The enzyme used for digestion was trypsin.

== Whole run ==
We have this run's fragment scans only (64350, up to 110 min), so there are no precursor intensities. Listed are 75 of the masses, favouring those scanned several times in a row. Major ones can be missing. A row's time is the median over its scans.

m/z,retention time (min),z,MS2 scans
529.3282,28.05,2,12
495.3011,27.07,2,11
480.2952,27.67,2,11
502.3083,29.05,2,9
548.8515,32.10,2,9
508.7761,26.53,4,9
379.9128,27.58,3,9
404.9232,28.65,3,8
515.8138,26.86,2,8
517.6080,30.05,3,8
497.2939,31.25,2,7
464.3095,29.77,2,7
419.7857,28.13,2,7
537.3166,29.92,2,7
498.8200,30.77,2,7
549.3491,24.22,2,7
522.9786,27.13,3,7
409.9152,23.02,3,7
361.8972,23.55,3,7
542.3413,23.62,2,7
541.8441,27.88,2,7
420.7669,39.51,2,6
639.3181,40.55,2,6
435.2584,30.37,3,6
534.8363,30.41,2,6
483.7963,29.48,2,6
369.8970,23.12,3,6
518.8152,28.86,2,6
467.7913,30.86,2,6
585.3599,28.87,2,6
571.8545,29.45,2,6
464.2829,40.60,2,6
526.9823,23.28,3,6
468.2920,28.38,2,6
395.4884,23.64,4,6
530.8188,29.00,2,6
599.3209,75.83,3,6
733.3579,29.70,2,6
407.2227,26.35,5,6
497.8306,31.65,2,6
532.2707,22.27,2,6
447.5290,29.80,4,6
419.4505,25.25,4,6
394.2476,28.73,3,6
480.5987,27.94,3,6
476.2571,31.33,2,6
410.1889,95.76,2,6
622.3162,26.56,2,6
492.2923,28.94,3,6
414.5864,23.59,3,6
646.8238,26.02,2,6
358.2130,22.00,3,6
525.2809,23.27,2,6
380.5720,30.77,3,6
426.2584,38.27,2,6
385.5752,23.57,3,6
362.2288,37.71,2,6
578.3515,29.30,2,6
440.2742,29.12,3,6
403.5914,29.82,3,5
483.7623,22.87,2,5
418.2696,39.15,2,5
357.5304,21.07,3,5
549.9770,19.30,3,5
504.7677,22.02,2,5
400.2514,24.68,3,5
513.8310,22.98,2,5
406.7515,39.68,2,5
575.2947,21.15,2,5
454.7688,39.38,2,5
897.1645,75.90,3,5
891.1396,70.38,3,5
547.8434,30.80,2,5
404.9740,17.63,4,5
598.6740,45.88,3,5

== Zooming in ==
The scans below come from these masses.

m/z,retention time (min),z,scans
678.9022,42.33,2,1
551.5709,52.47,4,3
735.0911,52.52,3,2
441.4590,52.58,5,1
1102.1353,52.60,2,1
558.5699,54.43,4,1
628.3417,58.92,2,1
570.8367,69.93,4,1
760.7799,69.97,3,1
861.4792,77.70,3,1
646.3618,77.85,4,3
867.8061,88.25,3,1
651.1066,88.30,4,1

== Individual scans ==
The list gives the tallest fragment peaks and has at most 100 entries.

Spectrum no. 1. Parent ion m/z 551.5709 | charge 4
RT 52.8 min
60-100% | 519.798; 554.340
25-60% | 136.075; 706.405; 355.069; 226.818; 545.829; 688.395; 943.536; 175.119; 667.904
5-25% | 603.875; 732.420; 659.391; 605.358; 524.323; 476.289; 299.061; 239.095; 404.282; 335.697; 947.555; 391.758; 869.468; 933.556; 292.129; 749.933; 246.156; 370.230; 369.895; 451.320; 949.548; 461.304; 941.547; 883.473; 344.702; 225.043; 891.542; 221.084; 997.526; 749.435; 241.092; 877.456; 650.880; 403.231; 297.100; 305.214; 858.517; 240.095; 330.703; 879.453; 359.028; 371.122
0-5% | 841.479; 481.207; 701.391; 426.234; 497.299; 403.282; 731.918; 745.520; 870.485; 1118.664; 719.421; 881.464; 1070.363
Candidates, best first:
1. (+304.21)-VGGSTYQVPVEVRPVRR, almost certain, 99%
Assigned peaks: 175.12 (y1+), 391.76 (y6++), 554.34 (y9++), 369.90 (y9+++), 603.88 (y10++), 667.90 (y11++), 749.44 (y12++), 404.28 (b1+), 461.30 (b2+), 605.36 (b4+), 706.41 (b5+), 869.47 (b6+), 997.53 (b7+), 497.30 (y8-NH3++), 545.83 (y9-NH3++), 659.39 (y11-NH3++), 688.40 (b5-H2O+), 292.13 (internal YQ), 136.08 (immonium Y), 305.21 (intact tag), 370.23 (y9+++ isotope), 749.93 (y12++ isotope)

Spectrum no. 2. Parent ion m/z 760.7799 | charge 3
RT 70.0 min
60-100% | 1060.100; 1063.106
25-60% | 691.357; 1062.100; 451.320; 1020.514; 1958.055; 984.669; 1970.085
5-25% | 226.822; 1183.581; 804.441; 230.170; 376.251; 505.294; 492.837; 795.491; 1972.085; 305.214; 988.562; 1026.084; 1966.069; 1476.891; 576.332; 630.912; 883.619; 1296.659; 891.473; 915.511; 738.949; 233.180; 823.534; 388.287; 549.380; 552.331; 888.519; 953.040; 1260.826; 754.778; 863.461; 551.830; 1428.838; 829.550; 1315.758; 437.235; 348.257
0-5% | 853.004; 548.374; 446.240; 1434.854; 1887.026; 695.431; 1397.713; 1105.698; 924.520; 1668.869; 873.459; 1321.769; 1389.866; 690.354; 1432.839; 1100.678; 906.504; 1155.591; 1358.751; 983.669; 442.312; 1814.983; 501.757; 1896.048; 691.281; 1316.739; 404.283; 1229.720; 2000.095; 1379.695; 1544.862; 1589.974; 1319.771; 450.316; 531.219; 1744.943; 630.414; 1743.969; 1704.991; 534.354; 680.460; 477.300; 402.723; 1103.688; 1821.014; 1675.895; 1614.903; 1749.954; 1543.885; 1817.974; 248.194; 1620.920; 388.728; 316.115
Candidates, best first:
1. (+304.21)-AEADISEYITK(+304.21)K(+304.21), almost certain, 99%
Assigned peaks: 451.32 (y1+), 883.62 (y2+), 442.31 (y2++), 984.67 (y3+), 492.84 (y3++), 549.38 (y4++), 1260.83 (y5+), 630.91 (y5++), 1389.87 (y6+), 695.43 (y6++), 1476.89 (y7+), 738.95 (y7++), 1589.97 (y8+), 795.49 (y8++), 1704.99 (y9+), 853.00 (y9++), 888.52 (y10++), 953.04 (y11++), 376.25 (b1+), 505.29 (b2+), 576.33 (b3+), 691.36 (b4+), 804.44 (b5+), 891.47 (b6+), 1020.51 (b7+), 1183.58 (b8+), 1296.66 (b9+), 1397.71 (b10+), 915.51 (b11++), 873.46 (b6-H2O+), 1379.70 (b10-H2O+), 906.50 (b11-H2O++), 348.26 (a1+), 477.30 (a2+), 1155.59 (a8+), 754.78 (p-H2O+++), 316.12 (internal EAD), 534.35 (internal TK(+304.21)), 305.21 (intact tag)

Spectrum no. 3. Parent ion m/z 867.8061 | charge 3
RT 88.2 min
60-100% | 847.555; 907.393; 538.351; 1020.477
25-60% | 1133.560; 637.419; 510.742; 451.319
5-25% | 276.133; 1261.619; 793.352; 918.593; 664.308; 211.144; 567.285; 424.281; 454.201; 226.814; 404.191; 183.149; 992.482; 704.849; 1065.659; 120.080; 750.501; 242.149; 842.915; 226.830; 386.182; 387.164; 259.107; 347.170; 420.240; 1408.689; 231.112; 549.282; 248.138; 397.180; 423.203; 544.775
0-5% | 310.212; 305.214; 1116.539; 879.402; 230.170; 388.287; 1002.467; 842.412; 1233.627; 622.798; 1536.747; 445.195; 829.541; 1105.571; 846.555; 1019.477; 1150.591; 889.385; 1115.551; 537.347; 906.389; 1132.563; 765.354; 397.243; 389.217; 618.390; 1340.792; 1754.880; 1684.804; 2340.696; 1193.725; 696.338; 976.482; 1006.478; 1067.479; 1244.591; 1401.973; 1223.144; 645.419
Candidates, best first:
1. (+304.21)-DEDENLIQFQFAPLVSK(+304.21), almost certain, 99%
Assigned peaks: 451.32 (y1+), 538.35 (y2+), 637.42 (y3+), 750.50 (y4+), 847.56 (y5+), 424.28 (y5++), 918.59 (y6+), 1065.66 (y7+), 1193.73 (y8+), 1340.79 (y9+), 420.24 (b1+), 549.28 (b2+), 664.31 (b3+), 793.35 (b4+), 907.39 (b5+), 1020.48 (b6+), 1133.56 (b7+), 1261.62 (b8+), 1408.69 (b9+), 1536.75 (b10+), 829.54 (y5-H2O+), 889.39 (b5-H2O+), 1002.47 (b6-H2O+), 1115.55 (b7-H2O+), 1116.54 (b7-NH3+), 1244.59 (b8-NH3+), 765.35 (a4+), 879.40 (a5+), 992.48 (a6+), 1105.57 (a7+), 1233.63 (a8+), 183.15 (internal PL-CO), 211.14 (internal PL), 242.15 (internal IQ), 248.14 (internal QF-CO), 276.13 (internal QF), 310.21 (internal PLV), 347.17 (internal QFA), 389.22 (internal IQF), 397.24 (internal PLVS), 404.19 (internal QFQ), 423.20 (internal FQF), 120.08 (immonium F), 305.21 (intact tag)

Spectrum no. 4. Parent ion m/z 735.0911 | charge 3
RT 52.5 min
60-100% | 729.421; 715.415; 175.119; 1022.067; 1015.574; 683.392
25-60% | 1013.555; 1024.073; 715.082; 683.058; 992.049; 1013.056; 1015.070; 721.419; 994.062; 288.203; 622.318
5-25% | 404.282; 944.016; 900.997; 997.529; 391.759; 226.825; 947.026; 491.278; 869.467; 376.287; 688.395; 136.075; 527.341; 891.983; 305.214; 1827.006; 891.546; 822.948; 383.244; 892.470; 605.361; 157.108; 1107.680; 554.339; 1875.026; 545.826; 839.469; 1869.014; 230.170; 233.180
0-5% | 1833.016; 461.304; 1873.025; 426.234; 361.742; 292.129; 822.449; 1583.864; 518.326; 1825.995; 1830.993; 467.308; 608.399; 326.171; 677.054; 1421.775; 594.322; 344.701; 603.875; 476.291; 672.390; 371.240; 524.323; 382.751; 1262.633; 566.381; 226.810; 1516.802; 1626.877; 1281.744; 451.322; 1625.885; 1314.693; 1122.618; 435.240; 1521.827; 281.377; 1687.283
The same neutral mass as scan 1, in a different charge state and at about the same time. Shared peaks include that scan's b2+, b4+, b6+, b7+, y1+, y6++, y9++ and y10++.
Candidates, best first:
1. (+304.21)-VGGSTYQVPVEVRPVRR, almost certain, 99%
Assigned peaks: 175.12 (y1+), 527.34 (y4+), 391.76 (y6++), 1107.68 (y9+), 554.34 (y9++), 603.88 (y10++), 404.28 (b1+), 461.30 (b2+), 518.33 (b3+), 605.36 (b4+), 869.47 (b6+), 997.53 (b7+), 1421.78 (b11+), 1873.03 (b15+), 1015.07 (b16++), 157.11 (y1-H2O+), 383.24 (y6-NH3++), 545.83 (y9-NH3++), 891.98 (y16-NH3++), 688.40 (b5-H2O+), 376.29 (a1+), 729.42 (p-NH3+++), 326.17 (internal PVE), 136.08 (immonium Y), 305.21 (intact tag), 1015.57 (b16++ isotope)

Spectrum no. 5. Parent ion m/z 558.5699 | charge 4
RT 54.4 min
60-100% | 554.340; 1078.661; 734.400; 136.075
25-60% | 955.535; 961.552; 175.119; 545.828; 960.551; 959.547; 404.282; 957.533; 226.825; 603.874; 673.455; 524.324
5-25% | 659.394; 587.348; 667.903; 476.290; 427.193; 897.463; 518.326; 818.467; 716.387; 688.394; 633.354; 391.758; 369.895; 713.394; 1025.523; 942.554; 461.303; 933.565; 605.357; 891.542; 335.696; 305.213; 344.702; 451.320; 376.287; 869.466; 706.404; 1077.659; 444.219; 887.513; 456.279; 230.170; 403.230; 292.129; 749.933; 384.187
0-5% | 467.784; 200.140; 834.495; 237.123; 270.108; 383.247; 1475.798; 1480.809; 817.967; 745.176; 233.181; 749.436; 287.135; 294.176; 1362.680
Compared with scan 1, this peptide measures about 28.00 Da heavier. Shared peaks include that scan's b4+, y1+, y6++, y9++, y9+++, y10++, y11++ and y12++. Moved by the same mass: that scan's b5+ to 734.40, b6+ to 897.46, b7+ to 1025.52.
Candidates, best first:
1. (+304.21)-VGGST(+27.99)YQVPVEVRPVRR, highly likely, 85%
2. (+304.21)-VGGS(+27.99)TYQVPVEVRPVRR, less likely, 5%
Assigned peaks (first sequence): 175.12 (y1+), 391.76 (y6++), 456.28 (y7++), 554.34 (y9++), 369.90 (y9+++), 603.87 (y10++), 667.90 (y11++), 749.44 (y12++), 404.28 (b1+), 461.30 (b2+), 518.33 (b3+), 605.36 (b4+), 734.40 (b5+), 897.46 (b6+), 1025.52 (b7+), 383.25 (y6-NH3++), 545.83 (y9-NH3++), 659.39 (y11-NH3++), 587.35 (b4-H2O+), 716.39 (b5-H2O+), 376.29 (a1+), 706.40 (a5+), 869.47 (a6+), 292.13 (internal YQ), 136.08 (immonium Y), 305.21 (intact tag), 749.93 (y12++ isotope)

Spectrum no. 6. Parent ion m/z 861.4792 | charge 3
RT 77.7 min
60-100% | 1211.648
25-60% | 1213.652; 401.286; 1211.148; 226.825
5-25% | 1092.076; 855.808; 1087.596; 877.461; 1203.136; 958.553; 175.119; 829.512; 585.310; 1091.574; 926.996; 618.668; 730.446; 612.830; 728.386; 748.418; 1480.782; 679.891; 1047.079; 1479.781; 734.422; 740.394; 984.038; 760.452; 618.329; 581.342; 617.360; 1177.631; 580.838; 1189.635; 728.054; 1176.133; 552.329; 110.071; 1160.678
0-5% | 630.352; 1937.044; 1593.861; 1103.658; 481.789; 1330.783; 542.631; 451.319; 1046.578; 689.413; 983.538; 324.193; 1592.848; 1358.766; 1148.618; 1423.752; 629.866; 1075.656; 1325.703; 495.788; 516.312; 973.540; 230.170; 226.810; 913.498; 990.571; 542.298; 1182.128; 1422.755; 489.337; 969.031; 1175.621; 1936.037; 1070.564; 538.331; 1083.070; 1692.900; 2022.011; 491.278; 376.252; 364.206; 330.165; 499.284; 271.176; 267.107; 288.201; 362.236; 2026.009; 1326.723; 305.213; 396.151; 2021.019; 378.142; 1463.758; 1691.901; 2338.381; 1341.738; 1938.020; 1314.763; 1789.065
Candidates, best first:
1. (+304.21)-GERPFVLGPTHEEVITDLIR, almost certain, 99%
Assigned peaks: 175.12 (y1+), 288.20 (y2+), 401.29 (y3+), 516.31 (y4+), 617.36 (y5+), 730.45 (y6+), 829.51 (y7+), 958.55 (y8+), 1087.60 (y9+), 612.83 (y10++), 1325.70 (y11+), 1422.76 (y12+), 1479.78 (y13+), 740.39 (y13++), 1592.85 (y14+), 1936.04 (y17+), 1046.58 (y18++), 362.24 (b1+), 491.28 (b2+), 324.19 (b3++), 990.57 (b6+), 495.79 (b6++), 1103.66 (b7+), 552.33 (b7++), 1160.68 (b8+), 580.84 (b8++), 1358.77 (b10+), 679.89 (b10++), 748.42 (b11++), 877.46 (b13++), 927.00 (b14++), 983.54 (b15++), 1091.57 (b17++), 271.18 (y2-NH3+), 499.28 (y4-NH3+), 1070.56 (y9-NH3+), 630.35 (b3-NH3+), 364.21 (b4-NH3++), 973.54 (b6-NH3+), 1341.74 (b10-NH3+), 1083.07 (b17-NH3++), 1075.66 (a7+), 1330.78 (a10+), 855.81 (p-NH3+++), 267.11 (internal HE), 330.17 (internal ITD), 378.14 (internal HEE-H2O), 396.15 (internal HEE), 110.07 (immonium H), 305.21 (intact tag), 581.34 (b8++ isotope), 984.04 (b15++ isotope), 1047.08 (y18++ isotope), 1092.08 (b17++ isotope), 1423.75 (y12+ isotope), 1480.78 (y13+ isotope), 1593.86 (y14+ isotope), 1937.04 (y17+ isotope)

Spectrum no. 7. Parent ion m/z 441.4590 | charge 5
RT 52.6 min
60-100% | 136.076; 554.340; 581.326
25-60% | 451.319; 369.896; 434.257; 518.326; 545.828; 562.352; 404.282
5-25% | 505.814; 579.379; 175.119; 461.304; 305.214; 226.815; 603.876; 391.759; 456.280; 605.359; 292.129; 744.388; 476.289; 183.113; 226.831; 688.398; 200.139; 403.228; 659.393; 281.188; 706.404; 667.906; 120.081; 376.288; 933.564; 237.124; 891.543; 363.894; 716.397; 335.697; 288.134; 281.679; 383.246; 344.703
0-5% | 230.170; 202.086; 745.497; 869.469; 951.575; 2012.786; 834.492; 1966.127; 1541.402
Same neutral mass as scan 1, in a different charge state and at about the same time. Recurring here: that scan's b5+, b6+, y1+, y6++, y9++, y9+++, y10++ and y11++.
Candidates, best first:
1. (+304.21)-VGGSTYQVPVEVRPVRR, almost certain, 99%
Assigned peaks: 175.12 (y1+), 391.76 (y6++), 456.28 (y7++), 505.81 (y8++), 554.34 (y9++), 369.90 (y9+++), 603.88 (y10++), 667.91 (y11++), 404.28 (b1+), 461.30 (b2+), 518.33 (b3+), 605.36 (b4+), 706.40 (b5+), 869.47 (b6+), 383.25 (y6-NH3++), 545.83 (y9-NH3++), 659.39 (y11-NH3++), 688.40 (b5-H2O+), 376.29 (a1+), 292.13 (internal YQ), 136.08 (immonium Y), 305.21 (intact tag)

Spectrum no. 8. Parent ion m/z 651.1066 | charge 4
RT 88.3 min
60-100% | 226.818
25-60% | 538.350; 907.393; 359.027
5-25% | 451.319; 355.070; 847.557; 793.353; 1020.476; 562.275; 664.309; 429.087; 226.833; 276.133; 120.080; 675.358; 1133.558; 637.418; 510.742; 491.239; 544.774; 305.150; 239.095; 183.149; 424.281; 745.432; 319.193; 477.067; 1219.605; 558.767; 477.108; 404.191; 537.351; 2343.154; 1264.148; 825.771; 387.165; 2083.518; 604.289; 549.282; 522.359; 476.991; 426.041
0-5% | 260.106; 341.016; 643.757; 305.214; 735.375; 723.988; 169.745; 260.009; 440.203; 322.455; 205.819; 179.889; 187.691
Same neutral mass as scan 3, in a different charge state and at about the same time. Recurring here: that scan's b5+, b6+, b7+, y1+, y2+, y3+, y5+ and y5++.
Candidates, best first:
1. (+304.21)-DEDENLIQFQFAPLVSK(+304.21), almost certain, 99%
Assigned peaks: 451.32 (y1+), 538.35 (y2+), 637.42 (y3+), 847.56 (y5+), 424.28 (y5++), 549.28 (b2+), 664.31 (b3+), 793.35 (b4+), 907.39 (b5+), 1020.48 (b6+), 1133.56 (b7+), 404.19 (internal QFQ), 120.08 (immonium F), 305.21 (intact tag)

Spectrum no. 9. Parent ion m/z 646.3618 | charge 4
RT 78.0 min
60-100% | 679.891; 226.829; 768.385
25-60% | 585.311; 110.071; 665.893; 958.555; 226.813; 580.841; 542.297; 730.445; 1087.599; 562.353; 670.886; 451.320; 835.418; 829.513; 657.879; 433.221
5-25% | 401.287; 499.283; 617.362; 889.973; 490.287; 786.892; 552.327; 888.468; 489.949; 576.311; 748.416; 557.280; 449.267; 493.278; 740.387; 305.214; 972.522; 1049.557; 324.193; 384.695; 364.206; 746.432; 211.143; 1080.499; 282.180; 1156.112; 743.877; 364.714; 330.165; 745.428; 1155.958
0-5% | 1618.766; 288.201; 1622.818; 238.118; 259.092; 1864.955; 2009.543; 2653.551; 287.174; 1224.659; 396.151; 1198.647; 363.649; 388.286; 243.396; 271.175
Same neutral mass as scan 6, in a different charge state and at about the same time. The peaks in common include scan 6's y2+, y3+, y5+, y6+, y7+, y8+, y9+ and y13++.
Candidates, best first:
1. (+304.21)-GERPFVLGPTHEEVITDLIR, almost certain, 99%
Assigned peaks: 288.20 (y2+), 401.29 (y3+), 617.36 (y5+), 730.45 (y6+), 829.51 (y7+), 958.56 (y8+), 1087.60 (y9+), 1224.66 (y10+), 740.39 (y13++), 324.19 (b3++), 552.33 (b7++), 580.84 (b8++), 679.89 (b10++), 748.42 (b11++), 499.28 (b11+++), 542.30 (b12+++), 585.31 (b13+++), 271.18 (y2-NH3+), 364.21 (b4-NH3++), 670.89 (b10-H2O++), 259.09 (internal EE), 330.17 (internal ITD), 396.15 (internal HEE), 110.07 (immonium H), 305.21 (intact tag)

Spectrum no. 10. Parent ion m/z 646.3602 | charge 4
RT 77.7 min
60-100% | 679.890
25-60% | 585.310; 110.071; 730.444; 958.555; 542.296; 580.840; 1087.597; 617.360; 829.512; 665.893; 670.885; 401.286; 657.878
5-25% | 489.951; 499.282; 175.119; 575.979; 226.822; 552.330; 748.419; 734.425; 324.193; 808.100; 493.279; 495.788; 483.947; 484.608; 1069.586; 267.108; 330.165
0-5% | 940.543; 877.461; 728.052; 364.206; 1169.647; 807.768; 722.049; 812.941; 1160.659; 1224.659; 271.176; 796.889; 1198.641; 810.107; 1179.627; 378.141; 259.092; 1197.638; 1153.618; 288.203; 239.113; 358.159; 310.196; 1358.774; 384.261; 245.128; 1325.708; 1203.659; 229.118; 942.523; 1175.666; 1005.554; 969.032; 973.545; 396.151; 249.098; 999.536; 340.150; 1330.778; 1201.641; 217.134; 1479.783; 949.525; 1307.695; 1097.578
Same neutral mass as scan 6, at another charge and at about the same time. The peaks in common include that scan's y3+, y5+, y6+, y7+, y8+, y9+, y11+ and y13+.
Candidates, best first:
1. (+304.21)-GERPFVLGPTHEEVITDLIR, almost certain, 99%
Assigned peaks: 175.12 (y1+), 288.20 (y2+), 401.29 (y3+), 617.36 (y5+), 730.44 (y6+), 829.51 (y7+), 958.56 (y8+), 1087.60 (y9+), 1224.66 (y10+), 1325.71 (y11+), 1479.78 (y13+), 324.19 (b3++), 495.79 (b6++), 552.33 (b7++), 580.84 (b8++), 1358.77 (b10+), 679.89 (b10++), 748.42 (b11++), 499.28 (b11+++), 812.94 (b12++), 542.30 (b12+++), 877.46 (b13++), 585.31 (b13+++), 728.05 (b17+++), 271.18 (y2-NH3+), 384.26 (y3-NH3+), 940.54 (y8-H2O+), 1069.59 (y9-H2O+), 1307.70 (y11-H2O+), 364.21 (b4-NH3++), 973.55 (b6-NH3+), 670.89 (b10-H2O++), 1330.78 (a10+), 217.13 (internal PF-CO), 229.12 (internal EV), 239.11 (internal TH), 245.13 (internal PF), 249.10 (internal HE-H2O), 259.09 (internal EE), 267.11 (internal HE), 330.17 (internal ITD), 340.15 (internal EEV-H2O), 358.16 (internal EEV), 378.14 (internal HEE-H2O), 396.15 (internal HEE), 110.07 (immonium H)

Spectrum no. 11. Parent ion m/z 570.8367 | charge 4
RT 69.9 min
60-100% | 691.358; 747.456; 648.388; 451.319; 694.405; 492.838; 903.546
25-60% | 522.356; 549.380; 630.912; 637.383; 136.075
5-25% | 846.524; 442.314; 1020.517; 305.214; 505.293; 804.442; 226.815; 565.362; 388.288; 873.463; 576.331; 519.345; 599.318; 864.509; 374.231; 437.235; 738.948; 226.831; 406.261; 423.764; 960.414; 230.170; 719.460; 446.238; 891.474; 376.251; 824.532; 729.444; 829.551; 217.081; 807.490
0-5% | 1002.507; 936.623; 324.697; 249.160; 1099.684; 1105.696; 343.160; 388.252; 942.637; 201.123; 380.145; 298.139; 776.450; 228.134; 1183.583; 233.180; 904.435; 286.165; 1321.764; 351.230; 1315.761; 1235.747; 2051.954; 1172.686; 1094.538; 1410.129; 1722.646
Same neutral mass as scan 2, at another charge and at about the same time. Shared peaks include that scan's b7+, b8+, y1+, y2++, y3++, y4++, y5++ and y7++.
Candidates, best first:
1. (+304.21)-AEADISEYITK(+304.21)K(+304.21), almost certain, 99%
Assigned peaks: 451.32 (y1+), 442.31 (y2++), 492.84 (y3++), 549.38 (y4++), 630.91 (y5++), 738.95 (y7++), 376.25 (b1+), 505.29 (b2+), 576.33 (b3+), 691.36 (b4+), 804.44 (b5+), 891.47 (b6+), 1020.52 (b7+), 1183.58 (b8+), 873.46 (b6-H2O+), 1002.51 (b7-H2O+), 776.45 (a5+), 380.15 (internal SEY), 136.08 (immonium Y), 305.21 (intact tag)
Probable second peptide in the scan: (+304.21)-TIEVVGIGDAK(+304.21), 3+, precursor 570.68. Ions: 519.35 (b2+), 522.36 (y2+), 637.38 (y3+), 648.39 (b3+), 694.41 (y4+), 747.46 (b4+), 807.49 (y5+), 846.52 (b5+), 864.51 (y6+), 903.55 (b6+)

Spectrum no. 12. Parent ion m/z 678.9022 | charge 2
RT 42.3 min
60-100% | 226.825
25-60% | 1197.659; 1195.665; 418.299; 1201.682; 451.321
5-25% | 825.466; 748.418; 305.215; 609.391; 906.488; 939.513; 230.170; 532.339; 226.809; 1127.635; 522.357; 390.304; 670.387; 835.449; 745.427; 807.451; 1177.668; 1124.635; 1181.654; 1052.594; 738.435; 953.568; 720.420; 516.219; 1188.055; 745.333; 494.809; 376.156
Candidates, best first:
1. (+304.21)-LNSESAK(+304.21), almost certain, 99%
Assigned peaks: 451.32 (y1+), 522.36 (y2+), 609.39 (y3+), 738.44 (y4+), 825.47 (y5+), 939.51 (y6+), 418.30 (b1+), 532.34 (b2+), 748.42 (b4+), 835.45 (b5+), 906.49 (b6+), 720.42 (y4-H2O+), 807.45 (y5-H2O+), 390.30 (a1+), 670.39 (p-NH3++), 305.22 (intact tag)

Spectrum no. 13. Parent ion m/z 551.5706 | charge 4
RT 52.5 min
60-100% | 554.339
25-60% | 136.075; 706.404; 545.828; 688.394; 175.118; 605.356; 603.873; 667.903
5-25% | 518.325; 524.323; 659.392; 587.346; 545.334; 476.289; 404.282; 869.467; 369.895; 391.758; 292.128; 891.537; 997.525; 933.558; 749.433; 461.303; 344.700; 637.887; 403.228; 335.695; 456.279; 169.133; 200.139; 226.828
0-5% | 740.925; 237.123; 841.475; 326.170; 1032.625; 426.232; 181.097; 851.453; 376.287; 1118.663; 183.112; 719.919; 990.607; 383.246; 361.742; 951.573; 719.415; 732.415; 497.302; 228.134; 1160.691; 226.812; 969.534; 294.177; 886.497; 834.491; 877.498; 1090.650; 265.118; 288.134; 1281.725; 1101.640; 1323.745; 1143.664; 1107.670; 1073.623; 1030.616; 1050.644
The same precursor as scan 1 and at about the same time. Shared peaks include scan 1's b7+, y1+, y6++, y9++, y9+++, y10++, y11++ and y12++.
Candidates, best first:
1. (+304.21)-VGGSTYQVPVEVRPVRR, almost certain, 99%
Assigned peaks: 175.12 (y1+), 391.76 (y6++), 456.28 (y7++), 1107.67 (y9+), 554.34 (y9++), 369.90 (y9+++), 603.87 (y10++), 667.90 (y11++), 749.43 (y12++), 404.28 (b1+), 461.30 (b2+), 518.33 (b3+), 605.36 (b4+), 706.40 (b5+), 869.47 (b6+), 997.53 (b7+), 383.25 (y6-NH3++), 497.30 (y8-NH3++), 1090.65 (y9-NH3+), 545.33 (y9-H2O++), 545.83 (y9-NH3++), 659.39 (y11-NH3++), 740.93 (y12-NH3++), 587.35 (b4-H2O+), 688.39 (b5-H2O+), 851.45 (b6-H2O+), 376.29 (a1+), 841.48 (a6+), 969.53 (a7+), 200.14 (internal QV-CO), 228.13 (internal QV), 237.12 (internal TY-CO), 265.12 (internal TY), 292.13 (internal YQ), 326.17 (internal PVE), 136.08 (immonium Y)

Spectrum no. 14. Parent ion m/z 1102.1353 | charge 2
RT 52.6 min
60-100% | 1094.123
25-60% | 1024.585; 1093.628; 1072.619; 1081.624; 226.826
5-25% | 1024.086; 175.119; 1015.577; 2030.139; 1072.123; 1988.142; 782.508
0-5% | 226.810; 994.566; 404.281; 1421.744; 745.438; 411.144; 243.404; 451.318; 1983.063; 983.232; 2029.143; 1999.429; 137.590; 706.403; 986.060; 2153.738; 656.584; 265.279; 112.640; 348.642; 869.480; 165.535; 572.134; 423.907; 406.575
Same neutral mass as scan 1, at another charge and at about the same time. Shared peaks include scan 1's b1+, b5+ and y1+.
Candidates, best first:
1. (+304.21)-VGGSTYQVPVEVRPVRR, highly likely, 90%
Assigned peaks: 175.12 (y1+), 782.51 (y6+), 404.28 (b1+), 706.40 (b5+), 1421.74 (b11+), 2029.14 (b16+)

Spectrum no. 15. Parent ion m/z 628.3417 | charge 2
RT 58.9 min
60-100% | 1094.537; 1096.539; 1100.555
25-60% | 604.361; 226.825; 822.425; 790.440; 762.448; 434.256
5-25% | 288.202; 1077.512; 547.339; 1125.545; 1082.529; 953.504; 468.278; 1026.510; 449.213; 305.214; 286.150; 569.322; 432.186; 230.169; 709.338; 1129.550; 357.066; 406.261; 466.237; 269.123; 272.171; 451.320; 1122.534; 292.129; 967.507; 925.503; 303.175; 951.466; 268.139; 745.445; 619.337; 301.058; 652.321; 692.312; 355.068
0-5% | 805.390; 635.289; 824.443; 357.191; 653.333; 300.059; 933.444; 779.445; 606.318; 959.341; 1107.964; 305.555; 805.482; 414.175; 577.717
Candidates, best first:
1. (+304.21)-ELGWYQR, almost certain, 99%
Assigned peaks: 303.18 (y2+), 466.24 (y3+), 652.32 (y4+), 709.34 (y5+), 822.43 (y6+), 434.26 (b1+), 547.34 (b2+), 604.36 (b3+), 790.44 (b4+), 953.50 (b5+), 286.15 (y2-NH3+), 449.21 (y3-NH3+), 635.29 (y4-NH3+), 692.31 (y5-NH3+), 805.39 (y6-NH3+), 406.26 (a1+), 762.45 (a4+), 925.50 (a5+), 619.34 (p-H2O++), 357.19 (internal LGW), 305.21 (intact tag)

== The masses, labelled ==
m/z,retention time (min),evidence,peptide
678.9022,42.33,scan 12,(+304.21)-LNSESAK(+304.21)
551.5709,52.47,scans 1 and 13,(+304.21)-VGGSTYQVPVEVRPVRR
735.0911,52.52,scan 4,(+304.21)-VGGSTYQVPVEVRPVRR
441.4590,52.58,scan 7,(+304.21)-VGGSTYQVPVEVRPVRR
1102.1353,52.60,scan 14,(+304.21)-VGGSTYQVPVEVRPVRR
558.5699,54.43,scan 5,(+304.21)-VGGST(+27.99)YQVPVEVRPVRR (site uncertain)
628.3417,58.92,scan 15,(+304.21)-ELGWYQR
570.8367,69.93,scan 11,(+304.21)-AEADISEYITK(+304.21)K(+304.21)
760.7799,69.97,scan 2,(+304.21)-AEADISEYITK(+304.21)K(+304.21)
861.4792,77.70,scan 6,(+304.21)-GERPFVLGPTHEEVITDLIR
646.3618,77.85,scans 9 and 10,(+304.21)-GERPFVLGPTHEEVITDLIR
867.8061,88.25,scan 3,(+304.21)-DEDENLIQFQFAPLVSK(+304.21)
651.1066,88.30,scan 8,(+304.21)-DEDENLIQFQFAPLVSK(+304.21)